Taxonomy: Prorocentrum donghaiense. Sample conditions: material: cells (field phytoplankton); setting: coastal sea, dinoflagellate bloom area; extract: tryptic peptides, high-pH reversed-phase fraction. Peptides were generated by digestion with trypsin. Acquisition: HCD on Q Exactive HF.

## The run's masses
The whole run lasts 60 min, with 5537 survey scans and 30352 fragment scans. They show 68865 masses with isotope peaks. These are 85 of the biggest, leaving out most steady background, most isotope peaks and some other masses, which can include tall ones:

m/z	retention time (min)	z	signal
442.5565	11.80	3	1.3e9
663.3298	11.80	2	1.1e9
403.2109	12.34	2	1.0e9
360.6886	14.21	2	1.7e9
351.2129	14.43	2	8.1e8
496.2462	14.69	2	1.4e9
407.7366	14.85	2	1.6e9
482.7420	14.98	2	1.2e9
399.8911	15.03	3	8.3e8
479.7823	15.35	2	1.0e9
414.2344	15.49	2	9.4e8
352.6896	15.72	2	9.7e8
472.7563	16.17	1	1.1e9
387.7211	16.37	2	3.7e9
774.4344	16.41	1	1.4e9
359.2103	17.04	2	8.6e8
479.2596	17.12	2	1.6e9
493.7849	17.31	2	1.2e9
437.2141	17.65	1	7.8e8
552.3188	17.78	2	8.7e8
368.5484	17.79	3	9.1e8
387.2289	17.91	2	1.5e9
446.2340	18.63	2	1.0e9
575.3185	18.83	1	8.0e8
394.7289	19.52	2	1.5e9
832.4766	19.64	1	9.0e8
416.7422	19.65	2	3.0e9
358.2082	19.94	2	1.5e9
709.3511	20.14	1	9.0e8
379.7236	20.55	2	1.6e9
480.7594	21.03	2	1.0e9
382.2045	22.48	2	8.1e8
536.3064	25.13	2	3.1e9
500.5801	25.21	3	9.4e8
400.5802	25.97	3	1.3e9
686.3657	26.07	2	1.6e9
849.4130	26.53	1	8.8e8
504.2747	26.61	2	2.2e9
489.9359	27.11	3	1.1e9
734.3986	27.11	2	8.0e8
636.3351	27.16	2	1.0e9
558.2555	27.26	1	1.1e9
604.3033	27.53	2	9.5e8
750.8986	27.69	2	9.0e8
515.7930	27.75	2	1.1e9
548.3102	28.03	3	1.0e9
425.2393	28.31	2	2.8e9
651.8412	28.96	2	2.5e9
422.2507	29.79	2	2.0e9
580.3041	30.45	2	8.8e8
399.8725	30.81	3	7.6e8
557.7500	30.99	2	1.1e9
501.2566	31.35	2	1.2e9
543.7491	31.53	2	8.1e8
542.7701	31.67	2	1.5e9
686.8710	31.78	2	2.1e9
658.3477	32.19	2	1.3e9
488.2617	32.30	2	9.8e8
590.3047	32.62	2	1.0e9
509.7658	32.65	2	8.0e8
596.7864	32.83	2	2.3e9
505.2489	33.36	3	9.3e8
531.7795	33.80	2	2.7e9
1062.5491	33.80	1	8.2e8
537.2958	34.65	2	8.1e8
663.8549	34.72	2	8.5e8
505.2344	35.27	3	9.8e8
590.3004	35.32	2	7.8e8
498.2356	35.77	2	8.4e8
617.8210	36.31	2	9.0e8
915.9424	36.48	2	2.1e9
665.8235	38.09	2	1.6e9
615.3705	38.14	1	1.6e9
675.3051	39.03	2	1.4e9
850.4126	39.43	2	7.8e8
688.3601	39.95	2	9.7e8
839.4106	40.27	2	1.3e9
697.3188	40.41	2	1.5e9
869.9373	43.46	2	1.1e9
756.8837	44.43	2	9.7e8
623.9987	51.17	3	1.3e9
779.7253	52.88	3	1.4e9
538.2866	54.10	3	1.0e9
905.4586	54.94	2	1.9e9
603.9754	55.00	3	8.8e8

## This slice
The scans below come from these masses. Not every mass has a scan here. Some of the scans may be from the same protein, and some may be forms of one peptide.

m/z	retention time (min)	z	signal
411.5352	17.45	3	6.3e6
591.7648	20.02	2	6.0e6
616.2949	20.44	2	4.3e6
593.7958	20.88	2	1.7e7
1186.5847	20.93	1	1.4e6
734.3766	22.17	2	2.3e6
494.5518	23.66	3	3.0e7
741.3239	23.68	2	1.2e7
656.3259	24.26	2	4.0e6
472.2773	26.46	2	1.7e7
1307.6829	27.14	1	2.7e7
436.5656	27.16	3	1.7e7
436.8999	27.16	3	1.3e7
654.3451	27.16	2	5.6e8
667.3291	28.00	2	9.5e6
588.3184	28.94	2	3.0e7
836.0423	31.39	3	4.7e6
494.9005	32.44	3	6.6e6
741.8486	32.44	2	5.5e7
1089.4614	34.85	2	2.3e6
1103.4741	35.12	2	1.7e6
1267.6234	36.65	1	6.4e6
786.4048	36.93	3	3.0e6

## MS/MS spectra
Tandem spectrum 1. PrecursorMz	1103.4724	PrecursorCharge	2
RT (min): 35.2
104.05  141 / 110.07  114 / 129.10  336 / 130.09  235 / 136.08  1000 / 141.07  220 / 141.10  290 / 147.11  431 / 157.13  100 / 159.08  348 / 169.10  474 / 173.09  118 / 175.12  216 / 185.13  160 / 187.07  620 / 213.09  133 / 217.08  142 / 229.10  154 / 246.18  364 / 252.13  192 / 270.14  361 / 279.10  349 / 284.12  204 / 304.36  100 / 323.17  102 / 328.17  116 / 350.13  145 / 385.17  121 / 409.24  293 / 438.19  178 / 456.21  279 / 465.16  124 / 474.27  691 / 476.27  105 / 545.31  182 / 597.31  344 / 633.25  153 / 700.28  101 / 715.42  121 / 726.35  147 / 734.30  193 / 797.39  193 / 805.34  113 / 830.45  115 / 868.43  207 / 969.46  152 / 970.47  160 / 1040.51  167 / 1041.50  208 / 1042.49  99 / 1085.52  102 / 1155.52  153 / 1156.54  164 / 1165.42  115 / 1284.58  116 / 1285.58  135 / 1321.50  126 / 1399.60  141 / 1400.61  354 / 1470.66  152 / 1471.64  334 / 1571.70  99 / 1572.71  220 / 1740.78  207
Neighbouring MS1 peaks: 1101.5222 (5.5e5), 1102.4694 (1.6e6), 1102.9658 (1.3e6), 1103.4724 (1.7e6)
Interpreted peaks: no assignments
Likeliest peptide: no confident match

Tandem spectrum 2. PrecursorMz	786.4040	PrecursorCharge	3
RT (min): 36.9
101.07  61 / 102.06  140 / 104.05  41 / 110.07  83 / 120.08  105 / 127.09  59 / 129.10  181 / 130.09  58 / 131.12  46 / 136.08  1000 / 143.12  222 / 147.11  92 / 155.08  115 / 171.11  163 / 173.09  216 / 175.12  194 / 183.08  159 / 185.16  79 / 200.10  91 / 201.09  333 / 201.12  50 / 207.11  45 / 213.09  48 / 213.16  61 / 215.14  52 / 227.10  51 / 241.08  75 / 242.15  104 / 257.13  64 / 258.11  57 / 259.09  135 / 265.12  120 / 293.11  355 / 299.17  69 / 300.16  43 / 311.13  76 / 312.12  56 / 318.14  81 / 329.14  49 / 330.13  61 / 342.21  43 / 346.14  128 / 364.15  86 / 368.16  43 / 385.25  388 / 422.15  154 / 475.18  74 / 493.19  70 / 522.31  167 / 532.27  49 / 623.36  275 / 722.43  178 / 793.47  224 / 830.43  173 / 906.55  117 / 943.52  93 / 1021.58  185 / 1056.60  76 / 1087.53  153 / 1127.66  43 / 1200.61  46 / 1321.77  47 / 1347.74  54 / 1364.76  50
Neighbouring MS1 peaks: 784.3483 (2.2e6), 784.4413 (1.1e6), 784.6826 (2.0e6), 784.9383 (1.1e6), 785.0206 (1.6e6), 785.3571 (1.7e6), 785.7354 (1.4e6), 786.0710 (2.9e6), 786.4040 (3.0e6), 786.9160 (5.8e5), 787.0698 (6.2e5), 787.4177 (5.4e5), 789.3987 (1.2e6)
Interpreted peaks:
* 175.12 = y1
* 385.25 = y3
* 522.31 = y4
* 623.36 = y5
* 722.43 = y6
* 793.47 = y7
* 906.55 = y8
* 1021.58 = y9
* 1364.76 = y12
* 1347.74 = y12-NH3
* 300.16 = int DLA
* 311.13 = int EAQ-H2O
* 312.12 = int EEA-H2O
* 329.14 = int EAQ
* 330.13 = int EEA
* 346.14 = int AYE-H2O
* 364.15 = int AYE
* 422.15 = int YEE
* 493.19 = int AYEE
* 101.07 = imm(Q)
* 102.06 = imm(E)
* 110.07 = imm(H)
* 136.08 = imm(Y)
Likeliest peptide: SAYEEAQTIATK(+43.01)DLAVTHPIR
Match confidence: speculative
Other candidates: (+43.01)-SAYEEAQTIATKDLAVTHPIR [speculative]

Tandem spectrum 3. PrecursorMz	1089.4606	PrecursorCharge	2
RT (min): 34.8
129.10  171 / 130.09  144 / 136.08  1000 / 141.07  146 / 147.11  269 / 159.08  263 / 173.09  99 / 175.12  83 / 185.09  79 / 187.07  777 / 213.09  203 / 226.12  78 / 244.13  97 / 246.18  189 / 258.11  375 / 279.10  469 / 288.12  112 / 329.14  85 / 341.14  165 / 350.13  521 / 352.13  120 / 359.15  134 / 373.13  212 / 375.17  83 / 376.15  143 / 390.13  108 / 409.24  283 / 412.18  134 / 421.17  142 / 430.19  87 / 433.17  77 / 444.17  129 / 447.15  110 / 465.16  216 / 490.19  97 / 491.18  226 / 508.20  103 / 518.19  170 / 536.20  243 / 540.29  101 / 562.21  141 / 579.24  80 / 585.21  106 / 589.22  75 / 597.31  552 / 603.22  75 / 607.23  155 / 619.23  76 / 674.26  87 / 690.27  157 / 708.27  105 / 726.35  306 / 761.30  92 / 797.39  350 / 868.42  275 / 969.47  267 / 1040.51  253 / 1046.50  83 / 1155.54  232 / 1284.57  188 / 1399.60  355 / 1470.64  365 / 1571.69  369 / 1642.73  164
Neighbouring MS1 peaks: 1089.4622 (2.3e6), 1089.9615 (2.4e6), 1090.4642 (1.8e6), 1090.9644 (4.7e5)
Interpreted peaks:
* 147.11 = y1
* 246.18 = y2
* 409.24 = y3
* 540.29 = y4
* 597.31 = y5
* 726.35 = y6
* 797.39 = y7
* 868.42 = y8
* 969.47 = y9
* 1040.51 = y10
* 1155.54 = y11
* 1284.57 = y12
* 1399.60 = y13
* 1470.64 = y14
* 1571.69 = y15
* 1642.73 = y16
* 187.07 = b2
* 350.13 = b3
* 465.16 = b4
* 536.20 = b5
* 607.23 = b6
* 129.10 = y1-H2O
* 130.09 = y1-NH3
* 447.15 = b4-H2O
* 518.19 = b5-H2O
* 589.22 = b6-H2O
* 690.27 = b7-H2O
* 761.30 = b8-H2O
* 159.08 = a2
* 508.20 = a5
* 579.24 = a6
* 173.09 = int AT
* 226.12 = int AAT-H2O
* 244.13 = int AAT
* 258.11 = int DAA
* 279.10 = int YD
* 288.12 = int TAD
* 329.14 = int AAEG
* 352.13 = int GMY
* 359.15 = int DAAT
* 421.17 = int YDAA
* 136.08 = imm(Y)
Likeliest peptide: GEYDAATADEDATAAEGMYVK
Match confidence: firm

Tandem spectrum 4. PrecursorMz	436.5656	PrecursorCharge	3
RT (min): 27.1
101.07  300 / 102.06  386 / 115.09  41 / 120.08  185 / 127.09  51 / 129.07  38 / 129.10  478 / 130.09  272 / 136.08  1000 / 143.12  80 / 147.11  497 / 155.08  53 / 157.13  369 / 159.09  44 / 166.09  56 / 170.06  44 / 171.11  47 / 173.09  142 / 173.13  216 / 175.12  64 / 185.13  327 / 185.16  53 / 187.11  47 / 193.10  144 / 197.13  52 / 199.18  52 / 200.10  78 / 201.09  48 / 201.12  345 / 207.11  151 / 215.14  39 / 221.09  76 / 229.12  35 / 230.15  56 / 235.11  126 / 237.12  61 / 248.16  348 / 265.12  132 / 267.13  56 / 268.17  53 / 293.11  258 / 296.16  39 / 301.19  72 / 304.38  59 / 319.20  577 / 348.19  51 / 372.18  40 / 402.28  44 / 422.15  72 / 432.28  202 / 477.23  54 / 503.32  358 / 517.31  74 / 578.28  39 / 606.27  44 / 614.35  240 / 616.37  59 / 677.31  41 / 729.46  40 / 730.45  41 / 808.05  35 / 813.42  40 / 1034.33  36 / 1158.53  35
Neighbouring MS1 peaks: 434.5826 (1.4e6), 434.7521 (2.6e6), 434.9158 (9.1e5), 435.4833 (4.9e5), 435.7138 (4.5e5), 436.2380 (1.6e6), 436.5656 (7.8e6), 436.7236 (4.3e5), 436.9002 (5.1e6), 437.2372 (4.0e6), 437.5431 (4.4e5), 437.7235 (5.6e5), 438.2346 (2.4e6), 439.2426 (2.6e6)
Interpreted peaks:
* 147.11 = y1
* 248.16 = y2
* 319.20 = y3
* 432.28 = y4
* 503.32 = y5
* 185.13 = b2
* 348.19 = b3
* 477.23 = b4
* 606.27 = b5
* 677.31 = b6
* 129.10 = y1-H2O
* 130.09 = y1-NH3
* 230.15 = y2-H2O
* 301.19 = y3-H2O
* 614.35 = y6-NH3
* 157.13 = a2
* 578.28 = a5
* 155.08 = int AT-H2O
* 173.09 = int AT
* 200.10 = int AQ
* 201.09 = int EA
* 207.11 = int AY-CO
* 235.11 = int AY
* 265.12 = int YE-CO
* 293.11 = int YE
* 422.15 = int YEE
* 101.07 = imm(Q)
* 102.06 = imm(E)
* 136.08 = imm(Y)
Likeliest peptide: LAYEEAQAIATK
Match confidence: firm

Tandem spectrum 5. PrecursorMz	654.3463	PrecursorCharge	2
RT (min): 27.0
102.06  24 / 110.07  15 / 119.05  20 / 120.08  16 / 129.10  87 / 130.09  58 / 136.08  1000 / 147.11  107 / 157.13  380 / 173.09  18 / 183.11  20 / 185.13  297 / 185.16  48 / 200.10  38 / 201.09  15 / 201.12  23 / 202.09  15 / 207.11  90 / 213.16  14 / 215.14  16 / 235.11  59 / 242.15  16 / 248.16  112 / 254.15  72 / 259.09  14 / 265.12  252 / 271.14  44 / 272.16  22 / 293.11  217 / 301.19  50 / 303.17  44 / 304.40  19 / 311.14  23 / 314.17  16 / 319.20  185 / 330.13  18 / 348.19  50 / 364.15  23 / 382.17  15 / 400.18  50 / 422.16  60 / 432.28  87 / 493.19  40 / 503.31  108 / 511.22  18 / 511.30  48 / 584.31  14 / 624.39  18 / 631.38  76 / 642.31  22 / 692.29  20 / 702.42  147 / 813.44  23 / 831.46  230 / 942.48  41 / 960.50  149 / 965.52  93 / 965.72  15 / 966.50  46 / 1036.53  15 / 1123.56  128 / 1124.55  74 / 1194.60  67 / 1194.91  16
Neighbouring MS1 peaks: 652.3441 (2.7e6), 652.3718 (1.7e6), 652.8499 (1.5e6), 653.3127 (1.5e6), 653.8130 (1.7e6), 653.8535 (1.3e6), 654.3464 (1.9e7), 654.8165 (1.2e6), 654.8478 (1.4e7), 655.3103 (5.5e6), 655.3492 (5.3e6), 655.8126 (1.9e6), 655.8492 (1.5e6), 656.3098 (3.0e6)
The same neutral mass as scan 4, at another charge and at about the same time. Shared peaks include that scan's b2, b3, y1, y2, y3, y4 and y5.
Interpreted peaks:
* 147.11 = y1
* 248.16 = y2
* 319.20 = y3
* 432.28 = y4
* 503.31 = y5
* 631.38 = y6
* 702.42 = y7
* 831.46 = y8
* 960.50 = y9
* 1123.56 = y10
* 1194.60 = y11
* 185.13 = b2
* 348.19 = b3
* 129.10 = y1-H2O
* 130.09 = y1-NH3
* 301.19 = y3-H2O
* 813.44 = y8-H2O
* 942.48 = y9-H2O
* 157.13 = a2
* 173.09 = int AT
* 200.10 = int AQ
* 201.09 = int EA
* 207.11 = int AY-CO
* 235.11 = int AY
* 259.09 = int EE
* 265.12 = int YE-CO
* 271.14 = int AQA
* 293.11 = int YE
* 330.13 = int EEA
* 364.15 = int AYE
* 400.18 = int EAQA
* 422.16 = int YEE
* 493.19 = int AYEE
* 102.06 = imm(E)
* 136.08 = imm(Y)
Likeliest peptide: LAYEEAQAIATK
Match confidence: firm

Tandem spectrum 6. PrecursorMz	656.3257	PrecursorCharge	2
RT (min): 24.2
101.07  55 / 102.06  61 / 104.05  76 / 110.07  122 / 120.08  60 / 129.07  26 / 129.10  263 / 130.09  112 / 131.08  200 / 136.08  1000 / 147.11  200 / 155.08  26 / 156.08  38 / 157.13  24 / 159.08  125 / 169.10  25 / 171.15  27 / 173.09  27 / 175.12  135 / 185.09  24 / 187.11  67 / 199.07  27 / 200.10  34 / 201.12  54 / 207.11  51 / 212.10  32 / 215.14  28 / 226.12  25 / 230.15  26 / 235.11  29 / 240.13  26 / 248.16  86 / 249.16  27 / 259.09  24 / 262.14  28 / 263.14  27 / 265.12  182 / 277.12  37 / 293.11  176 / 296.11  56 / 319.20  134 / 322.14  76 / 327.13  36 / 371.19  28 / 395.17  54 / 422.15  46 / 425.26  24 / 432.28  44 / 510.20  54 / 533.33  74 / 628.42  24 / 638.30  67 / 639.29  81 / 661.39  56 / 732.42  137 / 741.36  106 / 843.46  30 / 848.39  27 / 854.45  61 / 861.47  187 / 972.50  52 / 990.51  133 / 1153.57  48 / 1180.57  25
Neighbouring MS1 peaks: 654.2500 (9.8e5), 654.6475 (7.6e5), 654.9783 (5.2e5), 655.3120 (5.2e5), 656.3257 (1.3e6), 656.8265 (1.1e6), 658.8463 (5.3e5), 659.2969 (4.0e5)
Interpreted peaks:
* 147.11 = y1
* 248.16 = y2
* 319.20 = y3
* 432.28 = y4
* 533.33 = y5
* 661.39 = y6
* 732.42 = y7
* 861.47 = y8
* 990.51 = y9
* 1153.57 = y10
* 159.08 = b2
* 322.14 = b3
* 129.10 = y1-H2O
* 130.09 = y1-NH3
* 230.15 = y2-H2O
* 843.46 = y8-H2O
* 972.50 = y9-H2O
* 131.08 = a2
* 155.08 = int AT-H2O
* 173.09 = int AT
* 200.10 = int AQ
* 207.11 = int AY-CO
* 215.14 = int TI
* 235.11 = int AY
* 259.09 = int EE
* 265.12 = int YE-CO
* 293.11 = int YE
* 422.15 = int YEE
* 101.07 = imm(Q)
* 102.06 = imm(E)
* 136.08 = imm(Y)
Likeliest peptide: SAYEEAQTIATK
Match confidence: firm

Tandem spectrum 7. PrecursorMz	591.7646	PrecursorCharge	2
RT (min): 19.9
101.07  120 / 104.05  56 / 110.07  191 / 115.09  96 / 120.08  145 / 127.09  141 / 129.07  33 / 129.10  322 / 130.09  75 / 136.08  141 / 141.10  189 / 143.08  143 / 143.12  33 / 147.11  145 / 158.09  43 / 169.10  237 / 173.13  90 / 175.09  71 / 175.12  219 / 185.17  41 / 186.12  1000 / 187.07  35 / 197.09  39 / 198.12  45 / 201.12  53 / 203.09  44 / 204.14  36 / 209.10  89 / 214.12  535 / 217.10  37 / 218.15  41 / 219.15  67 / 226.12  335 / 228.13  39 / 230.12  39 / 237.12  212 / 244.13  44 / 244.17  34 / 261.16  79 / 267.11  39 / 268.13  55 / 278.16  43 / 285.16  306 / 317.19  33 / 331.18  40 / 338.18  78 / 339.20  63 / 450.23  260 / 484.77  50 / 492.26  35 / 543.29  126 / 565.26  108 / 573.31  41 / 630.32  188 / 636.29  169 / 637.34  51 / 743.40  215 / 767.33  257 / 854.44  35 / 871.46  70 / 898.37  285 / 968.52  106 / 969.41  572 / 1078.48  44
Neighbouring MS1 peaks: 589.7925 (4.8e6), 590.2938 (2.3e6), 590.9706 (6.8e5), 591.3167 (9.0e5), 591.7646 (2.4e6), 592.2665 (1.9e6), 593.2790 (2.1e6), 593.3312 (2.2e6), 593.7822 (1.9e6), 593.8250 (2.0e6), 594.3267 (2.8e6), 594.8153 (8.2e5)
Interpreted peaks:
* 175.12 = y1
* 450.23 = y4
* 565.26 = y5
* 636.29 = y6
* 767.33 = y7
* 898.37 = y8
* 969.41 = y9
* 214.12 = b2
* 285.16 = b3
* 158.09 = y1-NH3
* 197.09 = b2-NH3
* 268.13 = b3-NH3
* 186.12 = a2
* 175.09 = int AM-CO
* 187.07 = int AD
* 203.09 = int AM
* 104.05 = imm(M)
Likeliest peptide: NVAMMADSTSR
Match confidence: firm

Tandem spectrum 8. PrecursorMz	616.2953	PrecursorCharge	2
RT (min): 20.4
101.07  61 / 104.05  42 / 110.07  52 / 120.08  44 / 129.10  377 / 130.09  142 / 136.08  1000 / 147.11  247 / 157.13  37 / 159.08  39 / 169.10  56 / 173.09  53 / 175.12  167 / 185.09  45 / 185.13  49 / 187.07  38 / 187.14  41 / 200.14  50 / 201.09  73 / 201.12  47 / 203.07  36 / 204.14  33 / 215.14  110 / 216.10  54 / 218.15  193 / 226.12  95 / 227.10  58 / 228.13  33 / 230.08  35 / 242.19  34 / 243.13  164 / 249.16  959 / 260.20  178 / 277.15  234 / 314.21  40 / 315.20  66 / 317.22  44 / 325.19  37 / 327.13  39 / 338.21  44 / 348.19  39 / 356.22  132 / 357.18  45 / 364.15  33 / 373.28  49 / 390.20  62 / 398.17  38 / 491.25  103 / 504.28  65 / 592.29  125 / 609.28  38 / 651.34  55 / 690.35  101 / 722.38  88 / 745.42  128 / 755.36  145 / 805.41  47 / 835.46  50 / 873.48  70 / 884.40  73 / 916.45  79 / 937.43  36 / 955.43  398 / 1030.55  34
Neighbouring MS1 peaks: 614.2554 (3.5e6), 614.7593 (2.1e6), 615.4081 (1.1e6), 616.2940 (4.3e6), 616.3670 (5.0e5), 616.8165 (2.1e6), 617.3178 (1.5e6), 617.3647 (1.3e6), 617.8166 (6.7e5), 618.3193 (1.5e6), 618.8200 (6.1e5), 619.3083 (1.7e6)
Interpreted peaks:
* 147.11 = y1
* 218.15 = y2
* 390.20 = y4
* 491.25 = y5
* 592.29 = y6
* 755.36 = y7
* 884.40 = y8
* 955.43 = y9
* 277.15 = b2
* 348.19 = b3
* 129.10 = y1-H2O
* 130.09 = y1-NH3
* 200.14 = y2-H2O
* 201.12 = y2-NH3
* 937.43 = y9-H2O
* 249.16 = a2
* 157.13 = int IA-CO
* 159.08 = int TG
* 173.09 = int AE-CO
* 185.13 = int IA
* 187.07 = int DA
* 201.09 = int AE
* 364.15 = int AEY
* 136.08 = imm(Y)
Likeliest peptide: YIAEYTTGDAK
Match confidence: good

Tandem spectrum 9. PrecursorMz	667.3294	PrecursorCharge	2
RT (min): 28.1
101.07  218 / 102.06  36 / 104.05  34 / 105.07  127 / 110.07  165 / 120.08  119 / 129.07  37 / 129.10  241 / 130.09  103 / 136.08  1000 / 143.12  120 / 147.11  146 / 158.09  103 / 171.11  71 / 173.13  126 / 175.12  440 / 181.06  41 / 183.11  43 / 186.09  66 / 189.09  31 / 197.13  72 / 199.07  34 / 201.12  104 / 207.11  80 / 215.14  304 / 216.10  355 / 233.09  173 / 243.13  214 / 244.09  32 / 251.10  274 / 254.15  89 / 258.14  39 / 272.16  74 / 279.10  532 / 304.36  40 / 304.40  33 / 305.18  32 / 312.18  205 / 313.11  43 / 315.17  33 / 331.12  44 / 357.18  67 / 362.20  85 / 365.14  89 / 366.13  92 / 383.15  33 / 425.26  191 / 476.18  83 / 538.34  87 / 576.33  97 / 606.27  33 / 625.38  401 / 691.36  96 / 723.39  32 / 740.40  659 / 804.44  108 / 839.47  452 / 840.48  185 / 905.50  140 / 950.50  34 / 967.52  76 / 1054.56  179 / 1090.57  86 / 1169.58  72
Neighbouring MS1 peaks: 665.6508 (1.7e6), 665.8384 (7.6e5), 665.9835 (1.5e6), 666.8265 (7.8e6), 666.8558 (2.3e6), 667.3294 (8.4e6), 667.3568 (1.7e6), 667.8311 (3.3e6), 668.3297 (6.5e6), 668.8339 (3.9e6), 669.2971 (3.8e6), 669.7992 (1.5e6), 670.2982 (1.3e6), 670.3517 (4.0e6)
Interpreted peaks:
* 175.12 = y1
* 312.18 = y2
* 425.26 = y3
* 538.34 = y4
* 625.38 = y5
* 740.40 = y6
* 839.47 = y7
* 967.52 = y8
* 1054.56 = y9
* 1169.58 = y10
* 279.10 = b2
* 366.13 = b3
* 158.09 = y1-NH3
* 950.50 = y8-NH3
* 476.18 = b4-H2O
* 251.10 = a2
* 173.13 = int SI-CO
* 183.11 = int SI-H2O
* 201.12 = int SI
* 216.10 = int SQ
* 313.11 = int DSQ-H2O
* 315.17 = int SQV
* 331.12 = int DSQ
* 101.07 = imm(Q)
* 110.07 = imm(H)
* 136.08 = imm(Y)
Likeliest peptide: YDSQVDSILHR isolated at M+1
Match confidence: firm

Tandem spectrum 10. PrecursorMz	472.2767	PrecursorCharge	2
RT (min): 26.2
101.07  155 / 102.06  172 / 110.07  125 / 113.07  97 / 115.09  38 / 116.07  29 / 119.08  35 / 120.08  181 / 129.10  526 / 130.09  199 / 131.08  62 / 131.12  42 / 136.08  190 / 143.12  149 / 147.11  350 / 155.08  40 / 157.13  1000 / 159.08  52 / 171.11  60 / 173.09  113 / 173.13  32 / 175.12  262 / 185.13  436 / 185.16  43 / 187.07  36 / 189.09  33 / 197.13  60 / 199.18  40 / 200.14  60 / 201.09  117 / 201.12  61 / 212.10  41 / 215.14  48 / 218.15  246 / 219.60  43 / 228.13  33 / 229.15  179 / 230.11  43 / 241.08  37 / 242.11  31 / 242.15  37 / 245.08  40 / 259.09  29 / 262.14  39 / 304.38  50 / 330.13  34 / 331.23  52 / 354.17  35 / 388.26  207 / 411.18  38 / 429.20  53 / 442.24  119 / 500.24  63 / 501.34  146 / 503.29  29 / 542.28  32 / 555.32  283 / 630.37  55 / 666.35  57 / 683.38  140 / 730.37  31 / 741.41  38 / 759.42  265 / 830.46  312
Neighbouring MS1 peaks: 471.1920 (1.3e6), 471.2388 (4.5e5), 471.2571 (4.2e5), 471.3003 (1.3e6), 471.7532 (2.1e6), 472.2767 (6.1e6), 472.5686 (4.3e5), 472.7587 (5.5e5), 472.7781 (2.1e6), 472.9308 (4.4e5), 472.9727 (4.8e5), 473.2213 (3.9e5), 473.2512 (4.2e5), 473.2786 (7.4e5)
Interpreted peaks:
* 147.11 = y1
* 218.15 = y2
* 331.23 = y3
* 388.26 = y4
* 630.37 = y6
* 759.42 = y7
* 830.46 = y8
* 185.13 = b2
* 129.10 = y1-H2O
* 130.09 = y1-NH3
* 200.14 = y2-H2O
* 201.12 = y2-NH3
* 741.41 = y7-H2O
* 157.13 = a2
* 143.12 = int GL-CO
* 159.08 = int EG-CO
* 171.11 = int GL
* 173.09 = int AE-CO
* 187.07 = int EG
* 201.09 = int AE
* 242.15 = int GLA
* 429.20 = int ELEG
* 102.06 = imm(E)
Likeliest peptide: LAELEGLAK
Match confidence: good

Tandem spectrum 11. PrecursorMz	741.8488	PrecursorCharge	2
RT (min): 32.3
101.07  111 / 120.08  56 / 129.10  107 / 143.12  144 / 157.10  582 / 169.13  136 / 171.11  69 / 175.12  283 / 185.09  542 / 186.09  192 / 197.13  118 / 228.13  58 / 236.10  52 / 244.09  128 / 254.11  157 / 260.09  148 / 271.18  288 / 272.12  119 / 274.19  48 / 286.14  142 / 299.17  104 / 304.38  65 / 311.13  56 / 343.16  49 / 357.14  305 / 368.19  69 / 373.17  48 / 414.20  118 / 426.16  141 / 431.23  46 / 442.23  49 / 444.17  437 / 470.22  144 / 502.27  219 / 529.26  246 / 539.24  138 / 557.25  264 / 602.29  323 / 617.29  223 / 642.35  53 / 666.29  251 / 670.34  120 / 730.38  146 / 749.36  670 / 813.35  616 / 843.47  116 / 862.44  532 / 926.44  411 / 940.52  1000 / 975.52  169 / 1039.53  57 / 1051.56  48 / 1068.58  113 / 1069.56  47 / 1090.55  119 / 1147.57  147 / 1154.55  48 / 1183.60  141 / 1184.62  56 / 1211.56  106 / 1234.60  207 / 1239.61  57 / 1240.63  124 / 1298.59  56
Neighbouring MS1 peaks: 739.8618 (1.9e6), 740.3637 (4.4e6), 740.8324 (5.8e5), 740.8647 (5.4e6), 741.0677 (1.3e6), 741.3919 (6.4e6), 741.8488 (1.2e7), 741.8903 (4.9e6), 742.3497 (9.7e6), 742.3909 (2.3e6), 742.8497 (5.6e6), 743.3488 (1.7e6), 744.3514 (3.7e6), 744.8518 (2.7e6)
Interpreted peaks:
* 175.12 = y1
* 666.29 = y6
* 813.35 = y7
* 926.44 = y8
* 1039.53 = y9
* 1154.55 = y10
* 1211.56 = y11
* 185.09 = b2
* 272.12 = b3
* 444.17 = b5
* 557.25 = b6
* 670.34 = b7
* 602.29 = y6-CH4SO
* 749.36 = y7-CH4SO
* 862.44 = y8-CH4SO
* 975.52 = y9-CH4SO
* 1090.55 = y10-CH4SO
* 1147.57 = y11-CH4SO
* 1234.60 = y12-CH4SO
* 254.11 = b3-H2O
* 311.13 = b4-H2O
* 426.16 = b5-H2O
* 539.24 = b6-H2O
* 157.10 = a2
* 529.26 = a6
* 642.35 = a7
* 244.09 = int GGE
* 260.09 = int SGD
* 286.14 = int GDI
* 357.14 = int PSGD
* 470.22 = int PSGDI
* 120.08 = imm(F)
Likeliest peptide: SPSGDIIFGGETM(+15.99)R
Match confidence: firm

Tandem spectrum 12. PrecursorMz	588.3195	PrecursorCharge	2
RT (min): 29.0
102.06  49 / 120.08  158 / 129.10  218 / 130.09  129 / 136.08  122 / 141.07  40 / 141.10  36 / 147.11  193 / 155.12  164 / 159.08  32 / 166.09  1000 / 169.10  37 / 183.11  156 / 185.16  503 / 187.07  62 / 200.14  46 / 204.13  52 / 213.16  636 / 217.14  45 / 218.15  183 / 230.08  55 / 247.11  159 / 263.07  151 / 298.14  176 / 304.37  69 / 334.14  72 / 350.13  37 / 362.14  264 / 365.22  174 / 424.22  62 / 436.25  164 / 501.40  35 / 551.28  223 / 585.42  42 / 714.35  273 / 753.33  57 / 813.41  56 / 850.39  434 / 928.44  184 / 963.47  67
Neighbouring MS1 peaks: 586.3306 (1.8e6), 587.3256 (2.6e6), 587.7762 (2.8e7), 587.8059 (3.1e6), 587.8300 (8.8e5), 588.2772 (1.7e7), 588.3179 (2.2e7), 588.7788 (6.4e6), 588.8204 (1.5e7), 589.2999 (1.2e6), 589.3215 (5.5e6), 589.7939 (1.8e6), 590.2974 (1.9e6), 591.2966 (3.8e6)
Interpreted peaks:
* 147.11 = y1
* 204.13 = y2
* 424.22 = y4
* 753.33 = y7
* 850.39 = y8
* 963.47 = y9
* 213.16 = b2
* 129.10 = y1-H2O
* 130.09 = y1-NH3
* 185.16 = a2
* 298.14 = int PAE
* 350.13 = int EGY
* 102.06 = imm(E)
* 136.08 = imm(Y)
Likeliest peptide: LVIPAEEGYGK
Match confidence: good

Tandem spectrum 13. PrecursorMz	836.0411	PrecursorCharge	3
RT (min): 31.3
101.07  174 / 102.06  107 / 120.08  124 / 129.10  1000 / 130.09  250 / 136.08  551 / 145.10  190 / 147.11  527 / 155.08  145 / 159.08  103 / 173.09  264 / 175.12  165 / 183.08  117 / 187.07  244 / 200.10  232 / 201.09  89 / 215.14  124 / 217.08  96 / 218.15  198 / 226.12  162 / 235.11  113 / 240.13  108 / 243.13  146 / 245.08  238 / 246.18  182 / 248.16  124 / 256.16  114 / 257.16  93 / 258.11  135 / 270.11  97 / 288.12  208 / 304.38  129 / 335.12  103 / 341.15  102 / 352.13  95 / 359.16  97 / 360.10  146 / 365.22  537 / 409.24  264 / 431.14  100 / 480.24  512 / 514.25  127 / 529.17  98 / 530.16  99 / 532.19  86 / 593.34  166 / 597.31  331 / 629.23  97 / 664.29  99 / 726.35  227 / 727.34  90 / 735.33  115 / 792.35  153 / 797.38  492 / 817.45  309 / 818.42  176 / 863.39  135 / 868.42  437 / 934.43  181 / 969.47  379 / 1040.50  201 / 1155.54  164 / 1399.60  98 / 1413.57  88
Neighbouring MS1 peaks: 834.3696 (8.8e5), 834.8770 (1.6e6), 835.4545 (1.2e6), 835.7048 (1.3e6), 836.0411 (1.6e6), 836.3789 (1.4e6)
Interpreted peaks:
* 147.11 = y1
* 246.18 = y2
* 409.24 = y3
* 597.31 = y5
* 726.35 = y6
* 797.38 = y7
* 868.42 = y8
* 969.47 = y9
* 1040.50 = y10
* 1155.54 = y11
* 1399.60 = y13
* 200.10 = b2
* 792.35 = b7
* 863.39 = b8
* 934.43 = b9
* 129.10 = y1-H2O
* 130.09 = y1-NH3
* 183.08 = b2-NH3
* 258.11 = int DAA
* 270.11 = int TAD-H2O
* 288.12 = int TAD
* 352.13 = int GMY
* 359.16 = int DAAT
* 360.10 = int DED
* 431.14 = int ADED
* 101.07 = imm(Q)
* 102.06 = imm(E)
* 136.08 = imm(Y)
Likeliest peptide: AQKGEYDAATADEDATAAEGMYVK isolated at M+1
Match confidence: firm

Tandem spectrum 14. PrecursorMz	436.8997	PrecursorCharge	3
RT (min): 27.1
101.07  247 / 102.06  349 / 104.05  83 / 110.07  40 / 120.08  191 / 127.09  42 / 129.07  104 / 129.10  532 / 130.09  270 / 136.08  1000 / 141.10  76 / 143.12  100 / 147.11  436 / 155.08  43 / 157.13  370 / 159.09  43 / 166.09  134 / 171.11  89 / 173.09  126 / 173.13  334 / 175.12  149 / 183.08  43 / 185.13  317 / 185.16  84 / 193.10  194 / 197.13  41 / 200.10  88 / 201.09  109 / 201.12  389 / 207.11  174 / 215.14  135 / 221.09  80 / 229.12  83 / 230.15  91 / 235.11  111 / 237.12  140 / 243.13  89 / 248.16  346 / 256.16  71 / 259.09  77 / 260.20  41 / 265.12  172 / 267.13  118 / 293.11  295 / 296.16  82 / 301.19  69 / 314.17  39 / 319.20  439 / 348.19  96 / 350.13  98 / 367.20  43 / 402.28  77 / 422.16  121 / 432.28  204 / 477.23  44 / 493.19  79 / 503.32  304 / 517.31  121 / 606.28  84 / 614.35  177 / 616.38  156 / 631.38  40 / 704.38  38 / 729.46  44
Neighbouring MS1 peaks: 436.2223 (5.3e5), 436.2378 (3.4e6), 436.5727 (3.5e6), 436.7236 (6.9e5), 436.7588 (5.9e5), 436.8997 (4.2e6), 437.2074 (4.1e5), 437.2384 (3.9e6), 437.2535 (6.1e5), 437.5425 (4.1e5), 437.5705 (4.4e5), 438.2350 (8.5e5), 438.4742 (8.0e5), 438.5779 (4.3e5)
Interpreted peaks:
* 147.11 = y1
* 248.16 = y2
* 319.20 = y3
* 432.28 = y4
* 503.32 = y5
* 631.38 = y6
* 185.13 = b2
* 348.19 = b3
* 477.23 = b4
* 606.28 = b5
* 129.10 = y1-H2O
* 130.09 = y1-NH3
* 230.15 = y2-H2O
* 301.19 = y3-H2O
* 614.35 = y6-NH3
* 157.13 = a2
* 155.08 = int AT-H2O
* 173.09 = int AT
* 183.08 = int EA-H2O
* 200.10 = int AQ
* 201.09 = int EA
* 207.11 = int AY-CO
* 235.11 = int AY
* 256.16 = int AIA
* 259.09 = int EE
* 265.12 = int YE-CO
* 293.11 = int YE
* 422.16 = int YEE
* 493.19 = int AYEE
* 101.07 = imm(Q)
* 102.06 = imm(E)
* 136.08 = imm(Y)
Likeliest peptide: LAYEEAQAIATK isolated at M+1
Match confidence: firm

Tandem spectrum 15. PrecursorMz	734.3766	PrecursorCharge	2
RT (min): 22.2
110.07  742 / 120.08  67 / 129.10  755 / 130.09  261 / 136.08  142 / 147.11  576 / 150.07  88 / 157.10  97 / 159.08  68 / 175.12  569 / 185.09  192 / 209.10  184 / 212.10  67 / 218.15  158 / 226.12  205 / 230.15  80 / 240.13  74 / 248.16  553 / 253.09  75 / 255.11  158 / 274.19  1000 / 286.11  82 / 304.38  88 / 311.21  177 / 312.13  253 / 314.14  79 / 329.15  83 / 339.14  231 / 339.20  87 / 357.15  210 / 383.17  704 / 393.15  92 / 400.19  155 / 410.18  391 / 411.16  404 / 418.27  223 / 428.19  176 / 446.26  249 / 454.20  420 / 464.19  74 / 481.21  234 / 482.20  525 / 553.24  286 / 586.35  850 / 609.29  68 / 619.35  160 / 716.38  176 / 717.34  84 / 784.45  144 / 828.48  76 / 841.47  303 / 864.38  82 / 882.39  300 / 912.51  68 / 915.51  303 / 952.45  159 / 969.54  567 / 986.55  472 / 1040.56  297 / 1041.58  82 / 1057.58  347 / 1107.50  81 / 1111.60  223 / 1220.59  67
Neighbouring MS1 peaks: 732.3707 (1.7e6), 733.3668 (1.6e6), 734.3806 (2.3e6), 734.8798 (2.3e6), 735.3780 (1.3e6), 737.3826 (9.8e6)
Interpreted peaks:
* 147.11 = y1
* 248.16 = y2
* 418.27 = y4
* 586.35 = y6
* 828.48 = y8
* 915.51 = y9
* 986.55 = y10
* 1057.58 = y11
* 159.08 = b2
* 411.16 = b4
* 482.20 = b5
* 553.24 = b6
* 882.39 = b9
* 1107.50 = b12
* 1220.59 = b13
* 129.10 = y1-H2O
* 130.09 = y1-NH3
* 230.15 = y2-H2O
* 969.54 = y10-NH3
* 1040.56 = y11-NH3
* 393.15 = b4-H2O
* 464.19 = b5-H2O
* 864.38 = b9-H2O
* 481.21 = b10-H2O²⁺
* 383.17 = a4
* 454.20 = a5
* 209.10 = int HA
* 226.12 = int PAG
* 253.09 = int DH
* 339.20 = int PAGL
* 110.07 = imm(H)
Likeliest peptide: GTDHAASLEPAGLTK
Match confidence: firm

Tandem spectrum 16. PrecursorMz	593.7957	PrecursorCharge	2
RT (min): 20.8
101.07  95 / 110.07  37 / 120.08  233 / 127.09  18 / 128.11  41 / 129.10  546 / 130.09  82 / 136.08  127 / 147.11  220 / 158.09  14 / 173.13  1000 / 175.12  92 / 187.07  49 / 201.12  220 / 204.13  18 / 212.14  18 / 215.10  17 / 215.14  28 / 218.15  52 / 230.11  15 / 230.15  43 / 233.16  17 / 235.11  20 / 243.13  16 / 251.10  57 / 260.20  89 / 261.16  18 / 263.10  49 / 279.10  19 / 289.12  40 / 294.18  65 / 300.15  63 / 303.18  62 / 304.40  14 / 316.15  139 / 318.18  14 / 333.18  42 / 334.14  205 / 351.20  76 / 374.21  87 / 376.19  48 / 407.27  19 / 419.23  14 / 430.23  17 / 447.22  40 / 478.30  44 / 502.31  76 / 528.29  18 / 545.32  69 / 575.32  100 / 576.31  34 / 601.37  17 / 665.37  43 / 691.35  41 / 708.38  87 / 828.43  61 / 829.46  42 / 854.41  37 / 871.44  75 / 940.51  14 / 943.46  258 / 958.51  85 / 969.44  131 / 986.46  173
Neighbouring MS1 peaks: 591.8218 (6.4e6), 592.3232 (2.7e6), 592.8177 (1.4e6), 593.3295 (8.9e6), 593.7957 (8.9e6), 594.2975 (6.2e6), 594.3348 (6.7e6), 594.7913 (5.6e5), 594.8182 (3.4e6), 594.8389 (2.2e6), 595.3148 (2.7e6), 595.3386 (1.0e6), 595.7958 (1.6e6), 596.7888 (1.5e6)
Interpreted peaks:
* 175.12 = y1
* 303.18 = y3
* 374.21 = y4
* 545.32 = y5
* 708.38 = y6
* 871.44 = y7
* 986.46 = y8
* 201.12 = b2
* 316.15 = b3
* 158.09 = y1-NH3
* 528.29 = y5-NH3
* 691.35 = y6-NH3
* 854.41 = y7-NH3
* 969.44 = y8-NH3
* 173.13 = a2
* 215.10 = int VD
* 251.10 = int DY-CO
* 279.10 = int DY
* 136.08 = imm(Y)
Likeliest peptide: TVDYYK(+43.01)AGAR
Match confidence: good

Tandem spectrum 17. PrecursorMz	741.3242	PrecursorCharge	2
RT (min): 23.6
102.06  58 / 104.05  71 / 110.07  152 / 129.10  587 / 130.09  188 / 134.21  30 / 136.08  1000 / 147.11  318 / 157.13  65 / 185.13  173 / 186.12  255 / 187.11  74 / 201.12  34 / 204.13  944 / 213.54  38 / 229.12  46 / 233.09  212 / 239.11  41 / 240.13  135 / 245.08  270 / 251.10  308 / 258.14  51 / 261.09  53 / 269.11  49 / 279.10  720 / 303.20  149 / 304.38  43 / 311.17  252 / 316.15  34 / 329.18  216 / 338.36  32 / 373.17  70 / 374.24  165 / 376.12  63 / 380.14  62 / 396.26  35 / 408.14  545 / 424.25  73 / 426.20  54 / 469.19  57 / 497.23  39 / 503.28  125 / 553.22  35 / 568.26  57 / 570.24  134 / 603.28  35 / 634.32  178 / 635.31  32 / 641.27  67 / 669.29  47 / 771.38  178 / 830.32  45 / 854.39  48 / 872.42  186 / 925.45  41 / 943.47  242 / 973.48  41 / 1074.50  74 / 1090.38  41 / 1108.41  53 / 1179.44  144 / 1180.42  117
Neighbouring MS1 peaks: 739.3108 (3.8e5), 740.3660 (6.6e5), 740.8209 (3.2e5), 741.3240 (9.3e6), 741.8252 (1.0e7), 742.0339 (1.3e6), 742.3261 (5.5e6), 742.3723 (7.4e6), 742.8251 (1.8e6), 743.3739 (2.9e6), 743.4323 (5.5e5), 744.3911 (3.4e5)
Interpreted peaks:
* 147.11 = y1
* 204.13 = y2
* 303.20 = y3
* 374.24 = y4
* 503.28 = y5
* 634.32 = y6
* 771.38 = y7
* 872.42 = y8
* 943.47 = y9
* 1074.50 = y10
* 279.10 = b2
* 408.14 = b3
* 1108.41 = b9
* 1179.44 = b10
* 129.10 = y1-H2O
* 130.09 = y1-NH3
* 186.12 = y2-H2O
* 187.11 = y2-NH3
* 925.45 = y9-H2O
* 261.09 = b2-H2O
* 830.32 = b7-H2O
* 251.10 = a2
* 380.14 = a3
* 239.11 = int TH
* 245.08 = int DE
* 269.11 = int HM
* 376.12 = int DEM
* 469.19 = int HMEA
* 102.06 = imm(E)
* 104.05 = imm(M)
* 110.07 = imm(H)
* 136.08 = imm(Y)
Likeliest peptide: YDEMATHMEAVGK
Match confidence: firm

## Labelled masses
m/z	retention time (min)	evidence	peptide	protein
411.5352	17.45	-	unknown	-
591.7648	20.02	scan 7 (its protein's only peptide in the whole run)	NVAMMADSTSR	ATPase F1/V1/A1 complex alpha/beta subunit nucleotide-binding domain-containing protein (A0A7S2X3V9) (rests on one peptide)
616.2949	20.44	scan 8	YIAEYTTGDAK	-
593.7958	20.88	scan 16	TVDYYK(+43.01)AGAR	fructose-bisphosphate aldolase (A0ABN9U939)
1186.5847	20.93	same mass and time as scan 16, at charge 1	TVDYYK(+43.01)AGAR	fructose-bisphosphate aldolase (A0ABN9U939)
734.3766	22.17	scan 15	GTDHAASLEPAGLTK	PseI/NeuA/B-like domain-containing protein (A0ABN9Q9U8)
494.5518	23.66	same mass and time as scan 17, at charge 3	YDEMATHMEAVGK	14-3-3 domain-containing protein (A0ABN9WB24)
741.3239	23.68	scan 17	YDEMATHMEAVGK	14-3-3 domain-containing protein (A0ABN9WB24)
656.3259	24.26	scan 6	SAYEEAQTIATK	a variant or close relative of 14-3-3 domain-containing protein (A0ABN9WB24)
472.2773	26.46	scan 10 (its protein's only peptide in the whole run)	LAELEGLAK	Reverse transcriptase domain-containing protein (A0ABN9SYP5) (rests on one peptide)
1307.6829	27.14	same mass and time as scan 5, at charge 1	LAYEEAQAIATK	14-3-3 domain-containing protein (A0ABN9WB24)
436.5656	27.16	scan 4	LAYEEAQAIATK	14-3-3 domain-containing protein (A0ABN9WB24)
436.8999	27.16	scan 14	LAYEEAQAIATK isolated at M+1	14-3-3 domain-containing protein (A0ABN9WB24)
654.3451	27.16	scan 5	LAYEEAQAIATK	14-3-3 domain-containing protein (A0ABN9WB24)
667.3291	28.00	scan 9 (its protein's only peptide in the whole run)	YDSQVDSILHR isolated at M+1	V-type proton ATPase subunit C (A0ABN9QF19) (rests on one peptide)
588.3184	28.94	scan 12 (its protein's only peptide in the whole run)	LVIPAEEGYGK	peptidylprolyl isomerase (A0ABN9QRH8) (rests on one peptide)
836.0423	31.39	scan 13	AQKGEYDAATADEDATAAEGMYVK isolated at M+1	fructose-bisphosphate aldolase (A0ABN9U939)
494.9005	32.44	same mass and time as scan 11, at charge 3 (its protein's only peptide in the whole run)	SPSGDIIFGGETM(+15.99)R	psbC (rests on one peptide)
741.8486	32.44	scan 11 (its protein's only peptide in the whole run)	SPSGDIIFGGETM(+15.99)R	psbC (rests on one peptide)
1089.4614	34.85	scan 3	GEYDAATADEDATAAEGMYVK	fructose-bisphosphate aldolase (A0ABN9U939)
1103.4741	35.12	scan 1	unknown	-
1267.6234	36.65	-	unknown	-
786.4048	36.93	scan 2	SAYEEAQTIATK(+43.01)DLAVTHPIR (only a guess)	a variant or close relative of 14-3-3 domain-containing protein (A0ABN9WB24), if the peptide is right

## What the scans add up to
- Scans 3, 13 and 16: 3 peptides of fructose-bisphosphate aldolase (PCOR1329_LOCUS46059, A0ABN9U939, Prorocentrum cordatum). These scans cover residues 218-227 and 417-440 of its 444 residues.
- Scans 4, 5, 6, 14 and 17: 3 peptides of 14-3-3 domain-containing protein (PCOR1329_LOCUS65287, A0ABN9WB24, Prorocentrum cordatum) or of its close relatives. Scan 2 may belong here too.